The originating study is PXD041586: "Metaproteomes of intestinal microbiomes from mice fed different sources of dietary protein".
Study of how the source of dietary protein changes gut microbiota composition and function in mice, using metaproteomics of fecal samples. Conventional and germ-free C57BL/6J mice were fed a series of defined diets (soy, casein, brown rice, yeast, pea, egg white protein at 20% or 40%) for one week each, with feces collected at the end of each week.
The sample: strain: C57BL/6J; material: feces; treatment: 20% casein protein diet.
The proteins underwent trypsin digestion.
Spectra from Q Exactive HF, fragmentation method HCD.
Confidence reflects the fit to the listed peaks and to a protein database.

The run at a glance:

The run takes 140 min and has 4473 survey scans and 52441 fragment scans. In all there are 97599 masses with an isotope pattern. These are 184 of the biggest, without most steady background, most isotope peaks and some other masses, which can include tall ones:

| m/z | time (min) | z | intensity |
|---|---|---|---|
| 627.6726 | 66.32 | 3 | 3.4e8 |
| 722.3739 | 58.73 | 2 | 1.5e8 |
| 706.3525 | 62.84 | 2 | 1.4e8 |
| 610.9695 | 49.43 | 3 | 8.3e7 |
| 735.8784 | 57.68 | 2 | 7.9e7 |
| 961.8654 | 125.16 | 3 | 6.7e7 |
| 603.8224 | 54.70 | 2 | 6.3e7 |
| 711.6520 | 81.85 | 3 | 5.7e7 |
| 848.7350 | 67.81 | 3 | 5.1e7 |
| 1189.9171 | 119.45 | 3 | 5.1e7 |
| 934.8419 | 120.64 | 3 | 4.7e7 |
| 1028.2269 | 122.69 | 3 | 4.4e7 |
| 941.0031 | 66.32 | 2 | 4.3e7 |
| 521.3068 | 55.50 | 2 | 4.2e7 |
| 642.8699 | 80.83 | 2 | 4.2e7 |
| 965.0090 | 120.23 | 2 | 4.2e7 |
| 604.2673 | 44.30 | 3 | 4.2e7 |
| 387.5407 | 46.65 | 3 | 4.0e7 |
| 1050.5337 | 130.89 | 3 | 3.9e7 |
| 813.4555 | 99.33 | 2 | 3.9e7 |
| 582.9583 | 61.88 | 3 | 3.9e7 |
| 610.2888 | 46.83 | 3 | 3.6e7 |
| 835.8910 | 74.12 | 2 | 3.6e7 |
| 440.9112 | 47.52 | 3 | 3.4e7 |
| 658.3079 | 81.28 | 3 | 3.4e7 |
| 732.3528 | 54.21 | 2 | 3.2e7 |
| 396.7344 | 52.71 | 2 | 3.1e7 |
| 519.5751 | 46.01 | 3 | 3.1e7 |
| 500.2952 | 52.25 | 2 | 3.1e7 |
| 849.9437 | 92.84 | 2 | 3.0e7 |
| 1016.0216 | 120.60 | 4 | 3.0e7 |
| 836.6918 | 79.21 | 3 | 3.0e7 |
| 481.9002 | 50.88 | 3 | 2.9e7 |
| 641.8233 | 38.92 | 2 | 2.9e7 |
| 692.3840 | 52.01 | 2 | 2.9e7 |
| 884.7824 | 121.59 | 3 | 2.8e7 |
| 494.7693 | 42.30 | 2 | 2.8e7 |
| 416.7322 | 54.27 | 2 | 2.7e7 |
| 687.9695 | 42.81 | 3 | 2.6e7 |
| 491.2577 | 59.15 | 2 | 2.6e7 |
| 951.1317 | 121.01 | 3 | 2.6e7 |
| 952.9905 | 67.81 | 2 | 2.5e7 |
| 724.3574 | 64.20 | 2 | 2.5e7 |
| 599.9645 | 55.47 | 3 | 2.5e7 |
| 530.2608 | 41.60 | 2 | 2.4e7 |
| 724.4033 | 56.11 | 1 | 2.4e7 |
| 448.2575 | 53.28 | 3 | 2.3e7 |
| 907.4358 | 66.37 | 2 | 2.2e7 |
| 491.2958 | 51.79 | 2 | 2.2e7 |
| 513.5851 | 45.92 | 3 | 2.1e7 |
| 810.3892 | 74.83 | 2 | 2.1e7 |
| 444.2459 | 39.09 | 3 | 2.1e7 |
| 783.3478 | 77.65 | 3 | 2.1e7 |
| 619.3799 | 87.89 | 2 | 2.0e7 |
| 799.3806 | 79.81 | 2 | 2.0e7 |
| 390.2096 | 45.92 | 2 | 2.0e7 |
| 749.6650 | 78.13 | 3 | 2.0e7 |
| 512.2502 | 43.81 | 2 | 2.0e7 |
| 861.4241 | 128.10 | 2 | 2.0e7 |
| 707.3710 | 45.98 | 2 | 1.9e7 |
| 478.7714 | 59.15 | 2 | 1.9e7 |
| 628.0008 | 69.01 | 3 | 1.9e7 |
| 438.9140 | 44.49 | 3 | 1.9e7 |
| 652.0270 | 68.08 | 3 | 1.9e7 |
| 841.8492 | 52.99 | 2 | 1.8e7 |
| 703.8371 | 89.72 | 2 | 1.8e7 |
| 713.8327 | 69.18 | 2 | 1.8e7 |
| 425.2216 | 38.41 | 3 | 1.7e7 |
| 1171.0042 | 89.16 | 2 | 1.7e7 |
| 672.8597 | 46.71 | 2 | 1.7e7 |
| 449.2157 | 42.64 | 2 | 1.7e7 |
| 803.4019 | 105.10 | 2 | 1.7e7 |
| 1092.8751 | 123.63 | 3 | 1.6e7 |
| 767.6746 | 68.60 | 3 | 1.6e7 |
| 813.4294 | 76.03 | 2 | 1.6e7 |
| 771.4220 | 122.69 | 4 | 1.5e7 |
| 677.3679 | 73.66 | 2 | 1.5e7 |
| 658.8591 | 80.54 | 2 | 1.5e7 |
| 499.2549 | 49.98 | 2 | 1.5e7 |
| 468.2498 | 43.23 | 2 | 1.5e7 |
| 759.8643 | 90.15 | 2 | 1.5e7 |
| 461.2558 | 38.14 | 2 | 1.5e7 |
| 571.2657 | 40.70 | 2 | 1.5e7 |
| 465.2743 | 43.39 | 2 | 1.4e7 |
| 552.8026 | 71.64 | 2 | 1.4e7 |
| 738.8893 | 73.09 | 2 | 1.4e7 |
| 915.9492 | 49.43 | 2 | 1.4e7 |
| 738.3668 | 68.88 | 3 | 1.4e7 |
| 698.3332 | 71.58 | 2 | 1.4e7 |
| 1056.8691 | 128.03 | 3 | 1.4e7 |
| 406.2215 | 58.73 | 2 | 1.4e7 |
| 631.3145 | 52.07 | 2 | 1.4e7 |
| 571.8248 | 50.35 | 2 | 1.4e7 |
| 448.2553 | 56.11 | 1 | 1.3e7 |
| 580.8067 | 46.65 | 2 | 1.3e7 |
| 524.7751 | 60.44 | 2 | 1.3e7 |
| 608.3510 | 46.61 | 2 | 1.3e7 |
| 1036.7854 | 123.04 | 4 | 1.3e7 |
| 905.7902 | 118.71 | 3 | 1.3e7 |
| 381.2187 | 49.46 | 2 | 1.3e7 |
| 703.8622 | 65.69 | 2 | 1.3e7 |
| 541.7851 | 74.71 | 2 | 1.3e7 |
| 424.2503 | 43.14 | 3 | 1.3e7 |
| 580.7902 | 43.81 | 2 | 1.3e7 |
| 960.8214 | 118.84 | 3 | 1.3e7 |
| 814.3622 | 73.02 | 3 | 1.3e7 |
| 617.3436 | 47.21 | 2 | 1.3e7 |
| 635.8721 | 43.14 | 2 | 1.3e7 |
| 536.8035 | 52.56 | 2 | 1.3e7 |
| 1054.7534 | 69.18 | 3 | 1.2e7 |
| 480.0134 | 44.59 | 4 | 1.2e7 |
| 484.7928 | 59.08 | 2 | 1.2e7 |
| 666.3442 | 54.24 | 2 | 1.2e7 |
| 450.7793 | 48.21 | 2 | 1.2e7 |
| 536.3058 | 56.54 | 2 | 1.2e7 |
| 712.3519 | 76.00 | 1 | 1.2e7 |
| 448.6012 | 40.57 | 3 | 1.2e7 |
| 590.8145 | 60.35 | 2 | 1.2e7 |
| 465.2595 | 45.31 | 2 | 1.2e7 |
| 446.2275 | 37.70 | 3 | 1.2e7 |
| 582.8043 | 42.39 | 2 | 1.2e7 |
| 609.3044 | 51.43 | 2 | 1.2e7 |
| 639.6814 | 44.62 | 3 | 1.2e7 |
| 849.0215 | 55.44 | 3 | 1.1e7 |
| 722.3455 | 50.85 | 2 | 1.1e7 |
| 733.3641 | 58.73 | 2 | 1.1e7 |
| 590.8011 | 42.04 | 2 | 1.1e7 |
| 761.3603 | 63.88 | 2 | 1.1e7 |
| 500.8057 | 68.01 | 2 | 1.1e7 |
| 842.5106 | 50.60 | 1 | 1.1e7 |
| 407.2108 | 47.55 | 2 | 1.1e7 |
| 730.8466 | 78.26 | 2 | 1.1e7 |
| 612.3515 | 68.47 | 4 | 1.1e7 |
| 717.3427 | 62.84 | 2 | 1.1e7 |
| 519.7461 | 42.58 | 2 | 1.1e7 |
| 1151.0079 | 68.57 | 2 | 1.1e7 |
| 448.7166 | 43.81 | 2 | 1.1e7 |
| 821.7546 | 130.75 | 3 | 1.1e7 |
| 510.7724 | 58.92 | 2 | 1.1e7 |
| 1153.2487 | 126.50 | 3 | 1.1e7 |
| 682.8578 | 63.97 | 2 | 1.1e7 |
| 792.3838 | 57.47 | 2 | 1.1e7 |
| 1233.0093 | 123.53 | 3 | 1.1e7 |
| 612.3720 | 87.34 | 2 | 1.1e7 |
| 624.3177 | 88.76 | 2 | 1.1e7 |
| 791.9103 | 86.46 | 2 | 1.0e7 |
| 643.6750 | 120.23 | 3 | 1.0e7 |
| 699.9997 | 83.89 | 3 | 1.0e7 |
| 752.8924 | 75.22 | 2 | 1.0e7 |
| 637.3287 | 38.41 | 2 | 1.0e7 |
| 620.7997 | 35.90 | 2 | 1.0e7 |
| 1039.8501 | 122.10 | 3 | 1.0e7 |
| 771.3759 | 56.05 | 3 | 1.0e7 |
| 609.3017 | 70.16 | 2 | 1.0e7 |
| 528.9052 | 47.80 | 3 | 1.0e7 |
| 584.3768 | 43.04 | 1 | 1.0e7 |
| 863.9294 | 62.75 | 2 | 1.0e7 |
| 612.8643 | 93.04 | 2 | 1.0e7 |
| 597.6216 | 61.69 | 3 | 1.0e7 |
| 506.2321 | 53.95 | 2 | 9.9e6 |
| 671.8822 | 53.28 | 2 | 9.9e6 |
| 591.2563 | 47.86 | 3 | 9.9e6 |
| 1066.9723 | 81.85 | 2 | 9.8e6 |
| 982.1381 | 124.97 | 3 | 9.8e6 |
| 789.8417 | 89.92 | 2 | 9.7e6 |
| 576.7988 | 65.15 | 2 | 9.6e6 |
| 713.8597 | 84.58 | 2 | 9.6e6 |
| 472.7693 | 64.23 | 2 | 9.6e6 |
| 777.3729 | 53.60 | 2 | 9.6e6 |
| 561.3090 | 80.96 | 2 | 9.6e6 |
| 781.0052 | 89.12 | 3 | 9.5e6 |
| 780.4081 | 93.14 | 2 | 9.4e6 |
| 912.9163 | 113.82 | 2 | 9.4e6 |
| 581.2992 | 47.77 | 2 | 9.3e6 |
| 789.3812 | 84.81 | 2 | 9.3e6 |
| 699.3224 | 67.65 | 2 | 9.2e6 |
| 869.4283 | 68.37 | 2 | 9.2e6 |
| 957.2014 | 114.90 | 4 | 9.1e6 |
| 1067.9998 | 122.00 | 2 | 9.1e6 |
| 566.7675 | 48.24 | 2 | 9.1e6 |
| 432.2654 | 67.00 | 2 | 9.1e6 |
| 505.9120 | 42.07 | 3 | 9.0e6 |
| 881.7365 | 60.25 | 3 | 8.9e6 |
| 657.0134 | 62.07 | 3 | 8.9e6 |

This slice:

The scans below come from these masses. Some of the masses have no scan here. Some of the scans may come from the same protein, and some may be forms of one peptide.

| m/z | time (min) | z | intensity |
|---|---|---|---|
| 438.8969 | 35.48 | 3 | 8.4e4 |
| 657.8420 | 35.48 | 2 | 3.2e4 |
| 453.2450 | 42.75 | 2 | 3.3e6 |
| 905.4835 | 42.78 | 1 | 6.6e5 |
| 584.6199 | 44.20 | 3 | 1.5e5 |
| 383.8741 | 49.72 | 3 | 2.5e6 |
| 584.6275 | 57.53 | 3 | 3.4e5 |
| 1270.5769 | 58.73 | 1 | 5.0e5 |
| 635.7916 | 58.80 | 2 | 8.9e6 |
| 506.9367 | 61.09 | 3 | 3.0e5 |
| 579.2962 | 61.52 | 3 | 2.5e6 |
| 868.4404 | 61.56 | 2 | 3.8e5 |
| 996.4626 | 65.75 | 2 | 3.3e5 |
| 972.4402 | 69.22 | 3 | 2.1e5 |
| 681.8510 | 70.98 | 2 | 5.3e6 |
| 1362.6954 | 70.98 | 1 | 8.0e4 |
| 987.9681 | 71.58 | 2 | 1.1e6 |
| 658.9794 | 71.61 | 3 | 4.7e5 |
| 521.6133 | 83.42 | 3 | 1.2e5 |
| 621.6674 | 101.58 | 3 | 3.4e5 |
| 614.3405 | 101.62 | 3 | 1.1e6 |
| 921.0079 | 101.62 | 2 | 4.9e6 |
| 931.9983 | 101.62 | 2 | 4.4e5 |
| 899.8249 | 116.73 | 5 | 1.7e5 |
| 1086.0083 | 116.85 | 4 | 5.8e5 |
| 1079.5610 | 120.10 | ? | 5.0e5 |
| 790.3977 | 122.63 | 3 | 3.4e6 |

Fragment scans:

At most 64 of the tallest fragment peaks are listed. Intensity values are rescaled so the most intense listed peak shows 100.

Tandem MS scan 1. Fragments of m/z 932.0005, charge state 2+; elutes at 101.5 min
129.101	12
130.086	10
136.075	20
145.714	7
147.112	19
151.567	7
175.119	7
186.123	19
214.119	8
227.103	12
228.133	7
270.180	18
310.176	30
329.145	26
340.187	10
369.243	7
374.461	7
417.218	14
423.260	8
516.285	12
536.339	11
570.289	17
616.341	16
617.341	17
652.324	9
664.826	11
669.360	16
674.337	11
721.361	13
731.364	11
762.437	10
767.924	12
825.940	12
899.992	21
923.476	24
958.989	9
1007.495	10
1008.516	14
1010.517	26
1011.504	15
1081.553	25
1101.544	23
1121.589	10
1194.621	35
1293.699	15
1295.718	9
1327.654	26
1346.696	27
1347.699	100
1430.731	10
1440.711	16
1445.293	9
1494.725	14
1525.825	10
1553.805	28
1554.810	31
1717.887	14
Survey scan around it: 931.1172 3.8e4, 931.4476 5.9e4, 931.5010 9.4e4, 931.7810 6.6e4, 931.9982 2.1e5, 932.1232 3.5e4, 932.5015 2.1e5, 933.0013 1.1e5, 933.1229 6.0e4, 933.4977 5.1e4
Assigned peaks: y1 +K at 147.112 | y2 +Y at 310.176 | y3 +L at 423.260 | y4 +L at 536.339 | y6 +PE at 762.437 | y8 +PE[Cation:Na] at 1010.517 | y9 +A at 1081.553 | y10 +L at 1194.621 | y11 +V at 1293.699 | y13^2+ +LQ at 767.924 | b2 +NV at 214.119 | b3 +D at 329.145 | b5 +LQ at 570.289 | b6 +V at 669.360 | b10 at 1101.544 | b12 +PE at 1327.654 | b13 +L at 1440.711 | b14 +L at 1553.805 | y1-H2O at 129.101 | y1-NH3 at 130.086 | b6-NH3 at 652.324 | a2 at 186.123 | a14 at 1525.825 | prec-NH3^2+ at 923.476 | internal PE at 227.103 | internal QV at 228.133 | internal PEL at 340.187 | imm(Y) at 136.075 | b14 isotope at 1554.810
Candidate sequences:
1. NVDLQVLAPEPELLYK with a sodium ion in place of a proton (+21.982 Da); the site is not settled (very likely)

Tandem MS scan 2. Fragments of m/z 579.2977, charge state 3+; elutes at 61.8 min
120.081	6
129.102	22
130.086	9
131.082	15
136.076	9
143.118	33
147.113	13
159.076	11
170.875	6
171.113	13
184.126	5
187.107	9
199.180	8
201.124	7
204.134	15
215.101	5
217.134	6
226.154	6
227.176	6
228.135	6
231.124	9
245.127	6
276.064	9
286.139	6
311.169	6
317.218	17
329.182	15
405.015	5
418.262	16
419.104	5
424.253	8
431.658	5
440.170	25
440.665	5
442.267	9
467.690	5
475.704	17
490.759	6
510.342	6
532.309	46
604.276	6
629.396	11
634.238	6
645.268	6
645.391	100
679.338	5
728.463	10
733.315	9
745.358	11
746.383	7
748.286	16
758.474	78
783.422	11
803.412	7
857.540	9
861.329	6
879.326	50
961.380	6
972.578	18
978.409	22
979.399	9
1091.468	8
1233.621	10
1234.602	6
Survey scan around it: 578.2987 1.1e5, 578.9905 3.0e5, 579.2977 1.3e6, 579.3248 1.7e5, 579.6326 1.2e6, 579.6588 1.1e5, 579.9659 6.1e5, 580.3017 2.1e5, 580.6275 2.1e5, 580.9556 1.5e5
Assigned peaks: y1 +K at 147.113 | y2 +G at 204.134 | y3 +L at 317.218 | y4 +T at 418.262 | y5 +N at 532.309 | y6 +I at 645.391 | y7 +I at 758.474 | y8 +V at 857.540 | y9 +D at 972.578 | b5 at 604.276 | b7 +C[Carbamidomethyl]D at 879.326 | b7^2+ at 440.170 | b8 +V at 978.409 | y1-H2O at 129.102 | y1-NH3 at 130.086 | y2-NH3 at 187.107 | y4-NH3^2+ at 201.124 | b7-H2O at 861.329 | b7-NH3^2+ at 431.658 | b8-NH3 at 961.380 | internal LG-CO at 143.118 | internal LG at 171.113 | internal II-CO at 199.180 | internal DV at 215.101 | internal II at 227.176 | internal IN at 228.135 | internal C[Carbamidomethyl]D at 276.064 | internal INT-H2O at 311.169 | internal INT at 329.182 | internal IINT at 442.267
Candidate sequences:
1. MNKETC[Carbamidomethyl]DVIINTLGK (near certain)

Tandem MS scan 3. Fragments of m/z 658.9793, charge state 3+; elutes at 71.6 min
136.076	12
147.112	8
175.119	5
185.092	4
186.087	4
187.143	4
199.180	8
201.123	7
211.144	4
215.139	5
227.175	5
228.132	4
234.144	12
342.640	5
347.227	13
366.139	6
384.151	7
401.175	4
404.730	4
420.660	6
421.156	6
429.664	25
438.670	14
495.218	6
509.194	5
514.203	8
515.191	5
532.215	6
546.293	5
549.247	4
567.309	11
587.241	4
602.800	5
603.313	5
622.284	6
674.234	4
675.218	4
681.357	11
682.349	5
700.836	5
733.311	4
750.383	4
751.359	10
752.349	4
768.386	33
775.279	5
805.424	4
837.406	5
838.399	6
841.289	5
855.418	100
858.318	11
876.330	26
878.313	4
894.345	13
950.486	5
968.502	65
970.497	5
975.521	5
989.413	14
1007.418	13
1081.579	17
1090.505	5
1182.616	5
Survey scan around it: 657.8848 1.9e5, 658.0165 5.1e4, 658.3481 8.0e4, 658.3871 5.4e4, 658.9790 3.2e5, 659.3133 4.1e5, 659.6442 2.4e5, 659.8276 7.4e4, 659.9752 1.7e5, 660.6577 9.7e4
Assigned peaks: y1 +K at 147.112 | y2 +S at 234.144 | y3 +L at 347.227 | y5 +GY at 567.309 | y6 +N at 681.357 | y7 +S at 768.386 | y8 +S at 855.418 | y9 +I at 968.502 | y10 +L at 1081.579 | y11 +T at 1182.616 | b2 +QG at 186.087 | b5 +ASG at 401.175 | b6 +M at 532.215 | b9 +C[Carbamidomethyl]TT at 894.345 | b10 +L at 1007.418 | y7-H2O at 750.383 | y7-NH3 at 751.359 | y8-H2O at 837.406 | y8-NH3 at 838.399 | y9-H2O at 950.486 | b5-NH3 at 384.151 | b6-H2O at 514.203 | b6-NH3 at 515.191 | b7-H2O at 674.234 | b7-NH3 at 675.218 | b8-H2O at 775.279 | b9-H2O at 876.330 | b10-H2O at 989.413 | internal TL-CO at 187.143 | internal LI-CO at 199.180 | internal IS at 201.123 | internal TL at 215.139 | internal LI at 227.175 | imm(Y) at 136.076
Candidate sequences:
1. QGASGMC[Carbamidomethyl]TTLISSNGYLSK (near certain)

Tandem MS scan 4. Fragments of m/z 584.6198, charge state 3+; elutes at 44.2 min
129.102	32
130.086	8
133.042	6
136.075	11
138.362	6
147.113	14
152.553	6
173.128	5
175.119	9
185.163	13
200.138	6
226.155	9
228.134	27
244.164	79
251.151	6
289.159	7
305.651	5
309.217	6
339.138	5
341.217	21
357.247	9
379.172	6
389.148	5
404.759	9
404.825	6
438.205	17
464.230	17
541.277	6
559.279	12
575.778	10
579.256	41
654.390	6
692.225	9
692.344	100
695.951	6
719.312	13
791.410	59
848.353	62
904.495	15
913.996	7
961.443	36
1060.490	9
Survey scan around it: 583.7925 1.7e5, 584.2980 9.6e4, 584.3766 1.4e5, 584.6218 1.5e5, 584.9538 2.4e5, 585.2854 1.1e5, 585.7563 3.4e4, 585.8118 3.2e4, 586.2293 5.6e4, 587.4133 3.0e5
Assigned peaks: y1 +K at 147.113 | y4 +STE at 464.230 | y5 +D at 579.256 | y6 +I at 692.344 | y7 +V at 791.410 | y8 +L at 904.495 | b5 at 559.279 | b6 +C[Carbamidomethyl] at 719.312 | b7 +E at 848.353 | b8 +L at 961.443 | b9 +V at 1060.490 | y1-H2O at 129.102 | y1-NH3 at 130.086 | b5-H2O at 541.277 | imm(C(cam)) at 133.042
Candidate sequences:
1. KTNQSC[Carbamidomethyl]ELVIDSTEK (near certain)

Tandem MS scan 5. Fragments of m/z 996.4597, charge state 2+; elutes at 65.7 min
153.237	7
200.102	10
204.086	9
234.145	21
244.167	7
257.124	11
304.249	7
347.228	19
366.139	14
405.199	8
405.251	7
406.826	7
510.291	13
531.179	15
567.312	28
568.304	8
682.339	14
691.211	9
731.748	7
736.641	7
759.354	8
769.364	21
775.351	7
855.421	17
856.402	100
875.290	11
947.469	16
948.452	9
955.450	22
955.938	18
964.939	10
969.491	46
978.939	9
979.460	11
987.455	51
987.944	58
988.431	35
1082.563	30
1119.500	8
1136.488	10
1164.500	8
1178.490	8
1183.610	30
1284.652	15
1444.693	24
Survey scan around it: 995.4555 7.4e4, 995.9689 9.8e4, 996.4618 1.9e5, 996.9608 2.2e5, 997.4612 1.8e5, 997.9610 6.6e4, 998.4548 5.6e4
Compared with scan 3, this peptide measures about 16.99 Da heavier. The peaks in common include that scan's y2, y3 and y5.
Assigned peaks: y2 +SK at 234.145 | y3 +L at 347.228 | y4 +Y at 510.291 | y5 +G at 567.312 | y6 +N[Deamidated] at 682.339 | y7 +S at 769.364 | y8 +S at 856.402 | y9 +I at 969.491 | y10 +L at 1082.563 | y11 +T at 1183.610 | y12 +T at 1284.652 | y13 +C[Carbamidomethyl] at 1444.693 | b3 +QGA at 257.124 | b11 at 1136.488 | b6-NH3 at 531.179 | b7-NH3 at 691.211 | prec-H2O^2+ at 987.455 | prec-NH3^2+ at 987.944
Candidate sequences:
1. QGASGM[Oxidation]C[Carbamidomethyl]TTLISSN[Deamidated]GYLSK (near certain)

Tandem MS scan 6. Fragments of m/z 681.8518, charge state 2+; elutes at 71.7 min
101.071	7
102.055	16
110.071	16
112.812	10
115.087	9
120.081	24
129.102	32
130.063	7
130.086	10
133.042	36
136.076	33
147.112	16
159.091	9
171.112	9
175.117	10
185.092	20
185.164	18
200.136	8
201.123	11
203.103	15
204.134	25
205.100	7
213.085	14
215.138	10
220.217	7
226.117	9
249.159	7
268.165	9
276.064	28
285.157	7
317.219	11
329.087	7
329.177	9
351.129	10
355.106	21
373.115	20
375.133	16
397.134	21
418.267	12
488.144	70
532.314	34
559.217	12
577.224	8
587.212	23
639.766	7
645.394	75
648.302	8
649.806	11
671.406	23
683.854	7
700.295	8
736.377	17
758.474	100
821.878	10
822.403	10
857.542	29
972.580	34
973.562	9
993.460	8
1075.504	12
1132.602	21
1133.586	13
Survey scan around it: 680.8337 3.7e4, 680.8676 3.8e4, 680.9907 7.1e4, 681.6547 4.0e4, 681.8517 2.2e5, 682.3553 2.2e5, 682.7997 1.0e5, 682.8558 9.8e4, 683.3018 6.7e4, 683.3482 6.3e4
Compared with scan 2, this peptide measures about 373.18 Da lighter. The peaks in common include that scan's y2, y3, y4, y5, y6, y7, y8 and y9.
Assigned peaks: y1 +K at 147.112 | y2 +G at 204.134 | y3 +L at 317.219 | y4 +T at 418.267 | y5 +N at 532.314 | y6 +I at 645.394 | y7 +I at 758.474 | y8 +V at 857.542 | y9 +D at 972.580 | y10 +C[Carbamidomethyl] at 1132.602 | y1-H2O at 129.102 | y1-NH3 at 130.086 | b2-H2O at 213.085 | b3-H2O at 373.115 | b4-H2O at 488.144 | b5-H2O at 587.212 | b6-H2O at 700.295 | a1 at 102.055 | a2 at 203.103 | internal LG at 171.112 | internal TL at 215.138 | internal C[Carbamidomethyl]D at 276.064 | internal C[Carbamidomethyl]DV at 375.133 | imm(C(cam)) at 133.042
Candidate sequences:
1. ETC[Carbamidomethyl]DVIINTLGK (near certain)

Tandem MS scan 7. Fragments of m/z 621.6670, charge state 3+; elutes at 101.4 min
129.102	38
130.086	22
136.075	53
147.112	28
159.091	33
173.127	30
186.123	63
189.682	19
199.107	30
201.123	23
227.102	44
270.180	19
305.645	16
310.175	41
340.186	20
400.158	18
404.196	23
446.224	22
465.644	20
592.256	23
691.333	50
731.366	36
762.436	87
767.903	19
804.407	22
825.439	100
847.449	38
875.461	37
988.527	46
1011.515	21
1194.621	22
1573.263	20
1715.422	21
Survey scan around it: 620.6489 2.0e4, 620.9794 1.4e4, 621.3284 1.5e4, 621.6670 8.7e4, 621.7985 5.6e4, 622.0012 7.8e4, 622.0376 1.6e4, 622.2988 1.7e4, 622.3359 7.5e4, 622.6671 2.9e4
Assigned peaks: y1 +K at 147.112 | y2 +Y at 310.175 | y6 at 762.436 | y8 +PE at 988.527 | y14^2+ at 825.439 | b6 at 691.333 | b7 +L at 804.407 | b8 +A at 875.461 | y1-H2O at 129.102 | y1-NH3 at 130.086 | a2 at 186.123 | internal PE-CO at 199.107 | internal PE at 227.102 | internal PEL at 340.186 | imm(Y) at 136.075
Candidate sequences:
1. NVDLQVLAPEPELLYK plus a sodium ion in place of a proton (+21.982 Da), site not determined (toss-up)

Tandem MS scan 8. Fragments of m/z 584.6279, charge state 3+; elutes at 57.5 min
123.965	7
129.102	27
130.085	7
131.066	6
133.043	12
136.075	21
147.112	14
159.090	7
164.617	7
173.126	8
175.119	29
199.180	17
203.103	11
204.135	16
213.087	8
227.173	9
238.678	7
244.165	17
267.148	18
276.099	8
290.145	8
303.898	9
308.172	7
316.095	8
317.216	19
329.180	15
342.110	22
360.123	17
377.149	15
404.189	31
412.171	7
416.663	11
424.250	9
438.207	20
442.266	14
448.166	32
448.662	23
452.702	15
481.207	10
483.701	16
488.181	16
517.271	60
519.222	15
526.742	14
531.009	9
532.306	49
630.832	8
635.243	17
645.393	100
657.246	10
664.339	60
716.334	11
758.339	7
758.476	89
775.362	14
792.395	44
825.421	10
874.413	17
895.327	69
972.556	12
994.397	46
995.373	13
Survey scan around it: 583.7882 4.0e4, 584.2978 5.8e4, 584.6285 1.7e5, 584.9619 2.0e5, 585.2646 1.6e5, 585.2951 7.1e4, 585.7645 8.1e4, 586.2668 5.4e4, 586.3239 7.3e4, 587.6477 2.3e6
Relative to scan 2, the neutral mass is about 15.99 Da heavier. Recurring here: that scan's y1, y2, y3, y5, y6, y7 and y9. Moved by the same mass, divided by the ion's charge: that scan's b7 to 895.327, b7^2+ to 448.166, b8 to 994.397.
Assigned peaks: y1 +K at 147.112 | y2 +G at 204.135 | y3 +L at 317.216 | y5 +NT at 532.306 | y6 +I at 645.393 | y7 +I at 758.476 | y9 +DV at 972.556 | b4 at 519.222 | b7 +TC[Carbamidomethyl]D at 895.327 | b7^2+ at 448.166 | b8 +V at 994.397 | y1-H2O at 129.102 | y1-NH3 at 130.085 | internal INT at 329.180 | internal IINT at 442.266 | imm(C(cam)) at 133.043
Candidate sequences:
1. M[Oxidation]NKETC[Carbamidomethyl]DVIINTLGK (near certain)

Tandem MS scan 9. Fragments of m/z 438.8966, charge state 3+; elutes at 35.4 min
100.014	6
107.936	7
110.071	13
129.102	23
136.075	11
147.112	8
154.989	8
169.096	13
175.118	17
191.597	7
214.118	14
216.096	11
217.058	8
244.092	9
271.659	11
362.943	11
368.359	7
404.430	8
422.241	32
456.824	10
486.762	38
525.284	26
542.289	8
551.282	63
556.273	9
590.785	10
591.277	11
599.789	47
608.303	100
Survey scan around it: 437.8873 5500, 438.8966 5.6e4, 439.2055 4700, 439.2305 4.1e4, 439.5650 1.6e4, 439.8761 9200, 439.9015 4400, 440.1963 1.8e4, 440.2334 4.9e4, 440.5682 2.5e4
Assigned peaks: y1 +R at 175.118 | y4^2+ +PNR at 271.659 | y7^2+ +STI at 422.241 | y8^2+ +E at 486.762 | y9^2+ +E at 551.282 | y10^2+ +N at 608.303 | b2 +VN at 214.118 | y4-NH3 at 525.284 | y10-NH3^2+ at 599.789 | internal NE-CO at 216.096 | internal NE at 244.092
Candidate sequences:
1. VNEESTIPNRR (near certain)

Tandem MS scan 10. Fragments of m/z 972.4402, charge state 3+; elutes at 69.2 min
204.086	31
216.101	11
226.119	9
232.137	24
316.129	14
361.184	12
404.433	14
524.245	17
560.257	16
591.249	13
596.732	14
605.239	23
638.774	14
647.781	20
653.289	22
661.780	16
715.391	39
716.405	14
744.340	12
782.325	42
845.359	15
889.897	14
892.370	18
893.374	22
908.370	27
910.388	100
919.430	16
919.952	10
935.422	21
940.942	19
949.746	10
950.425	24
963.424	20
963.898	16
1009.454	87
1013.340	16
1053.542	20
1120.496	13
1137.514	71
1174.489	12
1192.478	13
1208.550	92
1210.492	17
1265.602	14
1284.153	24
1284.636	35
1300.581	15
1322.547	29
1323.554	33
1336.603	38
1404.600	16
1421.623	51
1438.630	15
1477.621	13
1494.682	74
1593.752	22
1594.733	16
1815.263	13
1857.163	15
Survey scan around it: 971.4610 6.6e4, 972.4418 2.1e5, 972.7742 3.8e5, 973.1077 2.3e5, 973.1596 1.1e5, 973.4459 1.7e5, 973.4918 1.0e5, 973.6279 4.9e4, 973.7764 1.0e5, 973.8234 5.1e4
Assigned peaks: y2 +GR at 232.137 | y3 +E at 361.184 | y4 +Y at 524.245 | y5 +E at 653.289 | y6 +E at 782.325 | y7 +Q at 910.388 | y8 +V at 1009.454 | y9 +Q at 1137.514 | y10 +A at 1208.550 | y11 +Q at 1336.603 | y13 +GT at 1494.682 | y14 +V at 1593.752 | y24^2+ at 1300.581 | b2 +WE at 316.129 | b9 at 1013.340 | b11^2+ +PV at 605.239 | b12 +L at 1322.547 | b12^2+ at 661.780 | b13 +V at 1421.623 | b17^2+ at 889.897 | y7-H2O at 892.370 | y7-NH3 at 893.374 | y9-NH3 at 1120.496 | y9-H2O^2+ at 560.257 | b11-NH3^2+ at 596.732 | b13-NH3 at 1404.600 | b16-H2O^2+ at 845.359 | b12 isotope at 1323.554
Candidate sequences:
1. WEGDGNGHC[Carbamidomethyl]PVLVGTQAQVQEEYEGR (near certain)

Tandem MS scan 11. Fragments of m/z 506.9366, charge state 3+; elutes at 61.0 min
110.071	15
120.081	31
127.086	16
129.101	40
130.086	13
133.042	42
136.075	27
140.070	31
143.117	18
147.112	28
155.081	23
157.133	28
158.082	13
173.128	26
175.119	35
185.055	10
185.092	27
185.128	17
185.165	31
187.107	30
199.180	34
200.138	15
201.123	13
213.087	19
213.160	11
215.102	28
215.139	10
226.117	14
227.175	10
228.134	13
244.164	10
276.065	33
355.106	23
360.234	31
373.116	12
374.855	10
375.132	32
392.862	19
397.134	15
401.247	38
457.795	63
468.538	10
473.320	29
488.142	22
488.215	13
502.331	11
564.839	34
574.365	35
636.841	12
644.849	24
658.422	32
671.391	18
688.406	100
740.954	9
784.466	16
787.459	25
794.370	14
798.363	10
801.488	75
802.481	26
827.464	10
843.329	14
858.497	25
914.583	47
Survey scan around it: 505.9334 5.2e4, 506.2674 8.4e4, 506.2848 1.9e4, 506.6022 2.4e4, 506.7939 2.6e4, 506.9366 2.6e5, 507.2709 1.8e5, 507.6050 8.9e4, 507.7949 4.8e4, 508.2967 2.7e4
Relative to scan 6, this peptide measures about 156.10 Da heavier. Moved by the same mass: scan 6's y2 to 360.234 (y3 here), y3 to 473.320 (y4 here), y4 to 574.365 (y5 here), y5 to 688.406 (y6 here), y6 to 801.488 (y7 here).
Assigned peaks: y1 +R at 175.119 | y3 +GK at 360.234 | y4 +L at 473.320 | y5 +T at 574.365 | y6 +N at 688.406 | y7 +I at 801.488 | y7^2+ at 401.247 | y8 +I at 914.583 | y8^2+ at 457.795 | y10^2+ +DV at 564.839 | y11^2+ +C[Carbamidomethyl] at 644.849 | y6-NH3 at 671.391 | y7-NH3 at 784.466 | b2-H2O at 213.087 | b3-H2O at 373.116 | b4-H2O at 488.142 | internal C[Carbamidomethyl]DV at 375.132 | internal C[Carbamidomethyl]DVI at 488.215 | imm(C(cam)) at 133.042
Candidate sequences:
1. ETC[Carbamidomethyl]DVIINTLGKR (near certain)

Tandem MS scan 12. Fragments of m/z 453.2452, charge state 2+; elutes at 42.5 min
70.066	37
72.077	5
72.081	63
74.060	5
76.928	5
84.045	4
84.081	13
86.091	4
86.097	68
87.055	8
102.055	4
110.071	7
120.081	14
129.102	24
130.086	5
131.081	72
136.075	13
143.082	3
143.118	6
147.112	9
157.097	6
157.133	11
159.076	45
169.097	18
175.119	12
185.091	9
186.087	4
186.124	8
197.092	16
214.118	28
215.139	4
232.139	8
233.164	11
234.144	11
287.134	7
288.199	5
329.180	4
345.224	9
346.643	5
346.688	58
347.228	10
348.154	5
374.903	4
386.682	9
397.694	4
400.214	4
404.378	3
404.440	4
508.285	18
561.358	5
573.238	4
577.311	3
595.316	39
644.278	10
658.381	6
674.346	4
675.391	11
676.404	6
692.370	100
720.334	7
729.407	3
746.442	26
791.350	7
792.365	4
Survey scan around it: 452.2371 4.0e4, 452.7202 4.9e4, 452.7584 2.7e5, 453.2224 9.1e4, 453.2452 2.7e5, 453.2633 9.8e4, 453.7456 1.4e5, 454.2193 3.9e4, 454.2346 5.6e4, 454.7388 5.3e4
Assigned peaks: y1 +R at 175.119 | y2 +G at 232.139 | y3 +I at 345.224 | y4 +Y at 508.285 | y5 +S at 595.316 | y6 +P at 692.370 | y6^2+ at 346.688 | b2 +VN at 214.118 | b6 at 674.346 | y5-H2O at 577.311 | b2-NH3 at 197.092 | a2 at 186.124 | internal PS-CO at 157.097 | internal PS at 185.091 | internal PSY at 348.154 | imm(P) at 70.066 | imm(V) at 72.081 | imm(L/I) at 86.097 | imm(N) at 87.055 | imm(Y) at 136.075
Candidate sequences:
1. VNPSYIGR (near certain)

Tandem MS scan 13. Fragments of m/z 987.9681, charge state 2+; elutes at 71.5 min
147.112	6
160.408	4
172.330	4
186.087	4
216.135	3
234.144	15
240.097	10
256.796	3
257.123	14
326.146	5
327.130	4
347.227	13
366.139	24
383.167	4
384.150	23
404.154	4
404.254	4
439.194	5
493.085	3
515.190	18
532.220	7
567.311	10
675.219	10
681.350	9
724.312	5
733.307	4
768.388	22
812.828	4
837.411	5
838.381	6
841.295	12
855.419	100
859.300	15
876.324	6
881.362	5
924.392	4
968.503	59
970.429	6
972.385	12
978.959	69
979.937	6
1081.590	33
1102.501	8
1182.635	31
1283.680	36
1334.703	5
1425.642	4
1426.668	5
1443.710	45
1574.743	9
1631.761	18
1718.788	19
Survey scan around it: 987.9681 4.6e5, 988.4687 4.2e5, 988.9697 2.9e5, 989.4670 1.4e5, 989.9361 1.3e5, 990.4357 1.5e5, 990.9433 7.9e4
The same neutral mass as scan 3, in a different charge state and at about the same time. The peaks in common include scan 3's y3, y5, y6, y7, y8, y9, y10 and y11.
Assigned peaks: y1 +K at 147.112 | y2 +S at 234.144 | y3 +L at 347.227 | y5 +GY at 567.311 | y6 +N at 681.350 | y7 +S at 768.388 | y8 +S at 855.419 | y9 +I at 968.503 | y10 +L at 1081.590 | y11 +T at 1182.635 | y12 +T at 1283.680 | y13 +C[Carbamidomethyl] at 1443.710 | y14 +M at 1574.743 | y15 +G at 1631.761 | y16 +S at 1718.788 | b2 +QG at 186.087 | b3 +A at 257.123 | b6 +SGM at 532.220 | y2-H2O at 216.135 | y8-H2O at 837.411 | y13-NH3 at 1426.668 | b3-NH3 at 240.097 | b4-H2O at 326.146 | b4-NH3 at 327.130 | b5-H2O at 383.167 | b5-NH3 at 384.150 | b6-NH3 at 515.190 | b7-NH3 at 675.219 | b9-H2O at 876.324 | b11-H2O at 1102.501 | prec-H2O^2+ at 978.959
Candidate sequences:
1. QGASGMC[Carbamidomethyl]TTLISSNGYLSK (near certain)

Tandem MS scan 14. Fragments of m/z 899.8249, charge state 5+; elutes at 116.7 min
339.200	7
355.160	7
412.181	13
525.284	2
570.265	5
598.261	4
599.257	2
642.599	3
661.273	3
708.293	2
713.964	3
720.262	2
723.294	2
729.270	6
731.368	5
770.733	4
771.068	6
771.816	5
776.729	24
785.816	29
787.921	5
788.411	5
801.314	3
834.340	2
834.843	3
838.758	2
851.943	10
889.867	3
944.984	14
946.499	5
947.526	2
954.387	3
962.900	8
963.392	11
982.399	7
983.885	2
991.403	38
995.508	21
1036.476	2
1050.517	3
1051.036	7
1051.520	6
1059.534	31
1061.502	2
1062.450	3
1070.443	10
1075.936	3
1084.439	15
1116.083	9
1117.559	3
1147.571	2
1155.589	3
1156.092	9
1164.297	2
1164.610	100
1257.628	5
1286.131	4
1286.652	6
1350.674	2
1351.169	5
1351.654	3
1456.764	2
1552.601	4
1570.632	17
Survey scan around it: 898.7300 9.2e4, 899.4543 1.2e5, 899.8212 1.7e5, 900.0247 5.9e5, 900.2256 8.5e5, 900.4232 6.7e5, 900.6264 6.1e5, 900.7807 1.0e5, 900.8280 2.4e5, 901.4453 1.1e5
Assigned peaks: y12^2+ at 731.368 | y13^2+ +L at 787.921 | y14^2+ +Q at 851.943 | y15^2+ +W at 944.984 | y16^2+ +T at 995.508 | y17^2+ +Q at 1059.534 | y18^2+ +I at 1116.083 | y19^2+ +P at 1164.610 | y19^3+ at 776.729 | y20^2+ +W at 1257.628 | y20^3+ at 838.758 | y22^2+ +EG at 1350.674 | b7 at 801.314 | b14^2+ at 729.270 | b15 +L at 1570.632 | b15^2+ at 785.816 | b16^2+ +P at 834.340 | b17^3+ +Q at 599.257 | b18^2+ +E at 962.900 | b19^2+ +G at 991.403 | b19^3+ at 661.273 | b20^2+ +W at 1084.439 | b20^3+ at 723.294 | y4-NH3 at 525.284 | y17-H2O^2+ at 1050.517 | y17-NH3^2+ at 1051.036 | y19-H2O^2+ at 1155.589 | y19-NH3^2+ at 1156.092 | b14-H2O^2+ at 720.262 | b15-H2O at 1552.601 | b17-NH3^2+ at 889.867 | b18-NH3^2+ at 954.387 | b19-H2O^2+ at 982.399 | b20-NH3^2+ at 1075.936 | internal LPQ at 339.200 | internal PQE at 355.160 | internal PQEG at 412.181 | internal PQEGW at 598.261 | b16^2+ isotope at 834.843 | y22^2+ isotope at 1351.169
Candidate sequences:
1. EDAGHYQC[Carbamidomethyl]GAHSSGLPQEGWPIQTWQLFVNEESTIPNRR (very likely)

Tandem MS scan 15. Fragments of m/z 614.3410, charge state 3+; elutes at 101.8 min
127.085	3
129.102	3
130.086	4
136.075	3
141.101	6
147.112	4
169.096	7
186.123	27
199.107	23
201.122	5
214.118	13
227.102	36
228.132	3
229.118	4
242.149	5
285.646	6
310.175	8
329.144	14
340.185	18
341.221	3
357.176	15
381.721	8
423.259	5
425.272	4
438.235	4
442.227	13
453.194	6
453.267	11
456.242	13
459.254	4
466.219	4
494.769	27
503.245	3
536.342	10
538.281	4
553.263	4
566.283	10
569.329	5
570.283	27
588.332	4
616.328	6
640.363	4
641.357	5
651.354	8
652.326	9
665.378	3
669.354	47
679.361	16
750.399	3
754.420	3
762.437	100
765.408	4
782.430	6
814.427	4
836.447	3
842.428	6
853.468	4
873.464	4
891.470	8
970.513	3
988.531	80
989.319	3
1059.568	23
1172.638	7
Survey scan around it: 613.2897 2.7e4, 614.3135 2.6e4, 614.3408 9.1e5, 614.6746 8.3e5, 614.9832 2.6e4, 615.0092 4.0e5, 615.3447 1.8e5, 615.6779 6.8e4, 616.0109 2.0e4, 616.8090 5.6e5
Against scan 1, the neutral mass is about 21.99 Da lighter. The peaks in common include scan 1's b3, b5, b6, y1, y2, y3, y4 and y6. Moved by the same mass: scan 1's y8 to 988.531, y9 to 1059.568.
Assigned peaks: y1 +K at 147.112 | y2 +Y at 310.175 | y3 +L at 423.259 | y4 +L at 536.342 | y5 +E at 665.378 | y6 +P at 762.437 | y6^2+ at 381.721 | y7 +E at 891.470 | y8 +P at 988.531 | y8^2+ at 494.769 | y9 +A at 1059.568 | b2 +NV at 214.118 | b3 +D at 329.144 | b4 +L at 442.227 | b5 +Q at 570.283 | b6 +V at 669.354 | b7 +L at 782.430 | b8 +A at 853.468 | y1-H2O at 129.102 | y1-NH3 at 130.086 | y7-H2O at 873.464 | y8-H2O at 970.513 | b5-NH3 at 553.263 | b6-NH3 at 652.326 | b7-NH3 at 765.408 | b8-NH3 at 836.447 | a2 at 186.123 | a6 at 641.357 | internal AP-CO at 141.101 | internal AP at 169.096 | internal PE-CO at 199.107 | internal DL-CO at 201.122 | internal PE at 227.102 | internal QV at 228.132 | internal DL at 229.118 | internal LQ at 242.149 | internal PEL at 340.185 | internal DLQ at 357.176 | internal PEPE at 453.194 | internal PELL at 453.267 | internal VDLQ at 456.242 | internal PEPEL at 566.283 | internal PELLY at 616.328 | internal PEPELL at 679.361 | imm(Y) at 136.075
Candidate sequences:
1. NVDLQVLAPEPELLYK (near certain)

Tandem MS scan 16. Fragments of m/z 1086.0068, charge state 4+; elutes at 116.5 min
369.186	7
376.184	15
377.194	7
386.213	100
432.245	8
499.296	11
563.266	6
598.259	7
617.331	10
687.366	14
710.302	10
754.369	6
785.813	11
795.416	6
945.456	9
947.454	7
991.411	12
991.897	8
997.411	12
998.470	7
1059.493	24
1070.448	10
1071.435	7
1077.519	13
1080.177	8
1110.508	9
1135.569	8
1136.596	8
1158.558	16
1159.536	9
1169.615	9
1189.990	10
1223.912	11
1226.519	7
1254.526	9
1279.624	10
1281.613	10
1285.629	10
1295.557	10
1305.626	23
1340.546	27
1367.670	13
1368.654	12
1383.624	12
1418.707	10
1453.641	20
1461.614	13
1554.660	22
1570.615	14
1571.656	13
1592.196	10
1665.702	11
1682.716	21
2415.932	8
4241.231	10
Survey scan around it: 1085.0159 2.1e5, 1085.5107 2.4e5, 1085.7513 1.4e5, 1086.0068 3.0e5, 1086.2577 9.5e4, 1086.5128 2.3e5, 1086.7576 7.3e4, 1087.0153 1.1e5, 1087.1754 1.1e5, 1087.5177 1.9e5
Assigned peaks: y3 +PNR at 386.213 | y4 +I at 499.296 | y6 +ST at 687.366 | y8 +EE at 945.456 | y9 +N at 1059.493 | y10 +V at 1158.558 | y11 +F at 1305.626 | y12 +L at 1418.707 | b15 at 1570.615 | b15^2+ at 785.813 | b19^2+ at 991.411 | y3-NH3 at 369.186 | y18-H2O^2+ at 1077.519 | b24-NH3^2+ at 1295.557 | internal PQEGW at 598.259
Candidate sequences:
1. EDAGHYQC[Carbamidomethyl]GAHSSGLPQEGWPIQTWQLFVNEESTIPNR selected as M+2 (likely)
2. EDAGHYQC[Carbamidomethyl]GAHSSGLPQ[Deamidated]EGWPIQTWQLFVNEESTIPNR selected as M+1 (long shot)

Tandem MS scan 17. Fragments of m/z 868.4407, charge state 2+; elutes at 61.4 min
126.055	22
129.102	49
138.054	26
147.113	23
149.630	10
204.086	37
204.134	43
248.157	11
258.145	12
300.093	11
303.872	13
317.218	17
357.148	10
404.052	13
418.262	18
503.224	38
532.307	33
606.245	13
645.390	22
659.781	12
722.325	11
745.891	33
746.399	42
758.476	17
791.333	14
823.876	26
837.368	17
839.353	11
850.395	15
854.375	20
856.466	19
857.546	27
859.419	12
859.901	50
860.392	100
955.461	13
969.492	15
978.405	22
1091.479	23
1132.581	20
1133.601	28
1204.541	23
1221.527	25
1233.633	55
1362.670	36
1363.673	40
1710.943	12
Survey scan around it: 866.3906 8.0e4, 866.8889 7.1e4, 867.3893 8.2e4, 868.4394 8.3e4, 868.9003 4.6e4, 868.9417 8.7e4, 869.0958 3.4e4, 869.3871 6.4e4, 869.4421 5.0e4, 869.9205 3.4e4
Same neutral mass as scan 2, in a different charge state and at about the same time. Recurring here: that scan's y1, y2, y3, y4, y5, y6, y7 and y8.
Assigned peaks: y1 +K at 147.113 | y2 +G at 204.134 | y3 +L at 317.218 | y4 +T at 418.262 | y5 +N at 532.307 | y6 +I at 645.390 | y7 +I at 758.476 | y8 +V at 857.546 | y10 +C[Carbamidomethyl]D at 1132.581 | y11 +T at 1233.633 | y12 +E at 1362.670 | y13^2+ +K at 745.891 | b4 at 503.224 | b8 at 978.405 | b9 +I at 1091.479 | y1-H2O at 129.102 | prec-H2O^2+ at 859.419 | y13^2+ isotope at 746.399 | y12 isotope at 1363.673
Candidate sequences:
1. MNKETC[Carbamidomethyl]DVIINTLGK (near certain)

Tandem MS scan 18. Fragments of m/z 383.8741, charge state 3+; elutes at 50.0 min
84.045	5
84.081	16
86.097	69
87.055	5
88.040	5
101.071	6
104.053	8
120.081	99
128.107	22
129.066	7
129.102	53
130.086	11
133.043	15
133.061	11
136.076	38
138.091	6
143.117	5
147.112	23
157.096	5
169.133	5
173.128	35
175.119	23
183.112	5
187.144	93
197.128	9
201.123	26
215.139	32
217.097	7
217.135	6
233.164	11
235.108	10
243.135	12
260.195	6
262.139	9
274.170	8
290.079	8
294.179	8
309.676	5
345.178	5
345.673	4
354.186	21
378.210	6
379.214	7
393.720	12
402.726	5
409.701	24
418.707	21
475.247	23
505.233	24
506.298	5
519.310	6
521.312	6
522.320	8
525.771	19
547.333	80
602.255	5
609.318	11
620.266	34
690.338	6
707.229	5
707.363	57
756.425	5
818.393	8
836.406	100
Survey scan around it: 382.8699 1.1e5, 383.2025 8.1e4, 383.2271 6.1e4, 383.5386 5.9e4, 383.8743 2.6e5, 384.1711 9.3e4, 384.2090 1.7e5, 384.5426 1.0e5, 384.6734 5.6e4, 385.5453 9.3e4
Assigned peaks: y1 +R at 175.119 | y4 +PFK at 547.333 | y4^2+ at 274.170 | y5 +C[Carbamidomethyl] at 707.363 | y5^2+ at 354.186 | y6 +E at 836.406 | y6^2+ at 418.707 | y7^2+ +I at 475.247 | y8^2+ +T at 525.771 | b2 +VT at 201.123 | y5-NH3 at 690.338 | y5-NH3^2+ at 345.673 | y6-H2O at 818.393 | y6-H2O^2+ at 409.701 | b2-H2O at 183.112 | a2 at 173.128 | internal TI-CO at 187.144 | internal TI-H2O at 197.128 | internal TI at 215.139 | internal IE at 243.135 | internal EC[Carbamidomethyl] at 290.079 | imm(E-H2O) at 84.045 | imm(K-NH3) at 84.081 | imm(L/I) at 86.097 | imm(F) at 120.081 | imm(C(cam)) at 133.043
Candidate sequences:
1. VTIEC[Carbamidomethyl]PFKR (near certain)

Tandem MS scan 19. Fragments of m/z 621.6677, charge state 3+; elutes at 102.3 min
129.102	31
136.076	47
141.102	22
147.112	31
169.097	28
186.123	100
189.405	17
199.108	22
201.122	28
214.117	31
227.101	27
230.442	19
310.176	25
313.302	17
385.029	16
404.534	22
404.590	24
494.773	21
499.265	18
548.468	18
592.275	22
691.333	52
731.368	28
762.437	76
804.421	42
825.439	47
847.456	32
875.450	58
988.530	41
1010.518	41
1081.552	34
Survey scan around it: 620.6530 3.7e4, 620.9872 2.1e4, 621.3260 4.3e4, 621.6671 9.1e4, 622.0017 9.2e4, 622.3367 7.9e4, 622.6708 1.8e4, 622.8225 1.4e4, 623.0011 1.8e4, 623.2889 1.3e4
The same neutral mass as scan 1, in a different charge state. A modification may sit on another residue here, which would move the fragments between the two sites. Shared peaks include that scan's b2, y1, y2 and y6.
Assigned peaks: y1 +K at 147.112 | y2 +Y at 310.176 | y6 at 762.437 | y8 +PE at 988.530 | y8^2+ at 494.773 | y14^2+ at 825.439 | b2 +NV at 214.117 | b5 +D[Cation:Na]LQ at 592.275 | b6 +V at 691.333 | b7 +L at 804.421 | b8 +A at 875.450 | y1-H2O at 129.102 | a2 at 186.123 | a8 at 847.456 | internal AP-CO at 141.102 | internal AP at 169.097 | internal PE-CO at 199.108 | internal PE at 227.101 | imm(Y) at 136.076
Candidate sequences:
1. NVDLQVLAPEPELLYK plus a sodium ion in place of a proton (+21.982 Da), site not determined (very likely)

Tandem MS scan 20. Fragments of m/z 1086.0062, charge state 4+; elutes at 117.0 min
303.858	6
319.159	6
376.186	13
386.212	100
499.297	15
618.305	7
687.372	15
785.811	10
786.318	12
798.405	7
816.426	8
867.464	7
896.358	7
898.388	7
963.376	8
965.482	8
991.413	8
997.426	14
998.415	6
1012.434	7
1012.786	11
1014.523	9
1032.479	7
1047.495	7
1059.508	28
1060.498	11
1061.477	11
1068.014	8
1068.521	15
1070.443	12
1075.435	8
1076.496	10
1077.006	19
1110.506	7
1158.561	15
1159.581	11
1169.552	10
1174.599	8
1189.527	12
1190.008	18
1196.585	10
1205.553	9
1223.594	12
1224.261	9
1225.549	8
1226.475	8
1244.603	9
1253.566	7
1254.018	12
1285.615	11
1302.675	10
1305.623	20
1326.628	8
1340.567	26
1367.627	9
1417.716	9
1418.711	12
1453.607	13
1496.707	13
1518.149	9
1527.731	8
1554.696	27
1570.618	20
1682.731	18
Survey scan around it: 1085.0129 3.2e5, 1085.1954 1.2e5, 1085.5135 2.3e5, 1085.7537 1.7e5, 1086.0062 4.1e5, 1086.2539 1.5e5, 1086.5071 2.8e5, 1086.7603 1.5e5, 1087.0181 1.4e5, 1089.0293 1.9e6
Assigned peaks: y3 +PNR at 386.212 | y4 +I at 499.297 | y6 +ST at 687.372 | y7 +E at 816.426 | y9 +NE at 1059.508 | y10 +V at 1158.561 | y11 +F at 1305.623 | y12 +L at 1418.711 | b11 at 1226.475 | b15 at 1570.618 | b15^2+ at 785.811 | b17^2+ +PQ at 898.388 | b19^2+ +EG at 991.413 | b22^2+ +WPI at 1189.527 | b23^2+ +Q at 1253.566 | y7-H2O at 798.405 | b20-H2O^2+ at 1075.435 | b15^2+ isotope at 786.318
Candidate sequences:
1. EDAGHYQC[Carbamidomethyl]GAHSSGLPQEGWPIQTWQLFVNEESTIPNR selected as M+2 (very likely)

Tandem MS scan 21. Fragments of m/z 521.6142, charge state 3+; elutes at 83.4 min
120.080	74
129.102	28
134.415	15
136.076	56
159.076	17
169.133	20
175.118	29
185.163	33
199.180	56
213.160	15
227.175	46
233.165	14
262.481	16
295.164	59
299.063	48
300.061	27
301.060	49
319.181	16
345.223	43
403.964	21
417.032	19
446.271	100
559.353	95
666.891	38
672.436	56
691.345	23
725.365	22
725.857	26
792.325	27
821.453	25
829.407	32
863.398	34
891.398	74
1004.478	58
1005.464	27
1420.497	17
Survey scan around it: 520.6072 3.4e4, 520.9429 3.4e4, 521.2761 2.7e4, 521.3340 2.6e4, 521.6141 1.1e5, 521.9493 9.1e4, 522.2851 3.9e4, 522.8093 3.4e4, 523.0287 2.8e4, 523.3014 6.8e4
Assigned peaks: y1 +R at 175.118 | y3 +GL at 345.223 | y4 +T at 446.271 | y5 +I at 559.353 | y6 +L at 672.436 | y12^2+ at 666.891 | b7 at 792.325 | b8 +V at 891.398 | b9 +L at 1004.478 | a8 at 863.398 | internal TG at 159.076 | internal VL-CO at 185.163 | internal LI-CO at 199.180 | internal VL at 213.160 | internal LI at 227.175 | imm(F) at 120.080
Candidate sequences:
1. DDNGRFSVLITGLR (near certain)

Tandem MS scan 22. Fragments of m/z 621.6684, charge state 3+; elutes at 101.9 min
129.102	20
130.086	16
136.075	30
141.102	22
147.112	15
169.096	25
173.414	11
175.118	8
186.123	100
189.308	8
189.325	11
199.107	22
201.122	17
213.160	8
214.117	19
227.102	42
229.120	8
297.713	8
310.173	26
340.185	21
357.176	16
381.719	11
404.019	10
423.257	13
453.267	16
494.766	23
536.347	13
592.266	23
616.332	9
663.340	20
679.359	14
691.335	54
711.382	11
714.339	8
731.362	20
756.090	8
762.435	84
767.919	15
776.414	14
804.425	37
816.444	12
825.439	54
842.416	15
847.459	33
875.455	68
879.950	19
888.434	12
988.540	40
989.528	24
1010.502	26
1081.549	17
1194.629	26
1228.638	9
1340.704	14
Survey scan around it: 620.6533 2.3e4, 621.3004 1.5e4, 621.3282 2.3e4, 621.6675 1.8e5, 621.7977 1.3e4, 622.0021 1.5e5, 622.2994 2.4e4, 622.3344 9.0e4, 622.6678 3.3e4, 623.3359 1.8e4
Same neutral mass and time as scan 1, whose y2, y3, y4, y6, y8, y9, y10 and y13^2+ are here too. So it is probably the same peptide, although on its own this scan gives no match.
Assigned peaks: no assignments
Candidate sequences: unidentified

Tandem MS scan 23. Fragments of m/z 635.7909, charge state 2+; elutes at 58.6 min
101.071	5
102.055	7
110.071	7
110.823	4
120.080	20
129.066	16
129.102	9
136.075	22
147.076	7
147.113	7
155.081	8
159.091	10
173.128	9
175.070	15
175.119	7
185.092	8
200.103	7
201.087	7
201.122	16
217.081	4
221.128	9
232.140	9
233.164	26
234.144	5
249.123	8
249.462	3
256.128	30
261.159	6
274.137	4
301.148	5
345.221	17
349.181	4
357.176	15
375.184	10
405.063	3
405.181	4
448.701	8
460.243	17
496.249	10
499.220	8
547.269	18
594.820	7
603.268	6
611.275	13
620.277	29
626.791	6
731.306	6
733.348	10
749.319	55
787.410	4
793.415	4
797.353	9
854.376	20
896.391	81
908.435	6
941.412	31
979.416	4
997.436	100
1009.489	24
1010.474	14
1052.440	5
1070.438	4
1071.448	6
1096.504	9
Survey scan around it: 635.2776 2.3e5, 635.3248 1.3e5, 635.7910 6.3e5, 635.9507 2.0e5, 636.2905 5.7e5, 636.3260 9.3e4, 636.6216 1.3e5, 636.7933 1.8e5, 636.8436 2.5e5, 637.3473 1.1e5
Assigned peaks: y1 +R at 175.119 | y2 +G at 232.140 | y3 +L at 345.221 | y4 +D at 460.243 | y5 +C[Carbamidomethyl] at 620.277 | y6 +E at 749.319 | y7 +F at 896.391 | y7^2+ at 448.701 | y8 +T at 997.436 | y8^2+ at 499.220 | y9 +V at 1096.504 | b2 +SS at 175.070 | b3 +V at 274.137 | b4 +T at 375.184 | y6-H2O at 731.306 | y8-H2O at 979.416 | b3-H2O at 256.128 | b4-H2O at 357.176 | a2 at 147.076 | internal VT-CO at 173.128 | internal VT at 201.122 | internal TF-CO at 221.128 | internal TF at 249.123 | imm(E) at 102.055 | imm(F) at 120.080
Candidate sequences:
1. SSVTFEC[Carbamidomethyl]DLGR (near certain)

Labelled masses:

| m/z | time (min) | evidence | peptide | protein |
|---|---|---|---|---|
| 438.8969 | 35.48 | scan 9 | VNEESTIPNRR | Pigr |
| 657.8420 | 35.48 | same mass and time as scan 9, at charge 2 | VNEESTIPNRR | Pigr |
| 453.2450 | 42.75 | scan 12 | VNPSYIGR | Pigr |
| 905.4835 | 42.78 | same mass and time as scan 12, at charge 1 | VNPSYIGR | Pigr |
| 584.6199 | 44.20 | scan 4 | KTNQSC[Carbamidomethyl]ELVIDSTEK | Pigr |
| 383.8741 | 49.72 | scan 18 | VTIEC[Carbamidomethyl]PFKR | Pigr |
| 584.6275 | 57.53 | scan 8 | M[Oxidation]NKETC[Carbamidomethyl]DVIINTLGK | Pigr |
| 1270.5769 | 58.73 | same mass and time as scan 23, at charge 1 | SSVTFEC[Carbamidomethyl]DLGR | Pigr |
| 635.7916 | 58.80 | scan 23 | SSVTFEC[Carbamidomethyl]DLGR | Pigr |
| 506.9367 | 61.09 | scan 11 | ETC[Carbamidomethyl]DVIINTLGKR | Pigr |
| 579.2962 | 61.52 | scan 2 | MNKETC[Carbamidomethyl]DVIINTLGK | Pigr |
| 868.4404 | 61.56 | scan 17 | MNKETC[Carbamidomethyl]DVIINTLGK | Pigr |
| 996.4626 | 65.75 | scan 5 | QGASGM[Oxidation]C[Carbamidomethyl]TTLISSN[Deamidated]GYLSK | Pigr |
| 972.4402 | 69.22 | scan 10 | WEGDGNGHC[Carbamidomethyl]PVLVGTQAQVQEEYEGR | Pigr |
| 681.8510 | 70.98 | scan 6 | ETC[Carbamidomethyl]DVIINTLGK | Pigr |
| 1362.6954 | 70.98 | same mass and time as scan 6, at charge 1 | ETC[Carbamidomethyl]DVIINTLGK | Pigr |
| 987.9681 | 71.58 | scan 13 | QGASGMC[Carbamidomethyl]TTLISSNGYLSK | Pigr |
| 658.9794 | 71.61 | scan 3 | QGASGMC[Carbamidomethyl]TTLISSNGYLSK | Pigr |
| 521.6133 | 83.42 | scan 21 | DDNGRFSVLITGLR | Pigr |
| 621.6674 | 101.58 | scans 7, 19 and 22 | NVDLQVLAPEPELLYK with a sodium ion in place of a proton (+21.982 Da); the site is not settled | Pigr |
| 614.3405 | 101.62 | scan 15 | NVDLQVLAPEPELLYK | Pigr |
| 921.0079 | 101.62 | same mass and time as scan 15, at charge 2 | NVDLQVLAPEPELLYK | Pigr |
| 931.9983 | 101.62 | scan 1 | NVDLQVLAPEPELLYK with a sodium ion in place of a proton (+21.982 Da) (unlocalised) | Pigr |
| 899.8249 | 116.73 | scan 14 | EDAGHYQC[Carbamidomethyl]GAHSSGLPQEGWPIQTWQLFVNEESTIPNRR | Pigr |
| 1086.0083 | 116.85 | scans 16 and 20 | EDAGHYQC[Carbamidomethyl]GAHSSGLPQEGWPIQTWQLFVNEESTIPNR selected as M+2 | Pigr |
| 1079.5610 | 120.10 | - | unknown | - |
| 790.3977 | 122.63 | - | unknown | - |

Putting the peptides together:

- Scans 1, 2, 3, 4, 5, 6, 8, 9, 10, 11, 12, 13, 14, 15, 16, 17, 18, 19, 20, 21 and 23: 14 peptides of Polymeric immunoglobulin receptor (Pigr, O70570, Mus musculus). These scans cover residues 58-76, 148-156, 168-190, 232-247, 251-261, 273-288, 302-315, 317-355 and 386-411 of its 771 residues. Scan 7 may belong here too.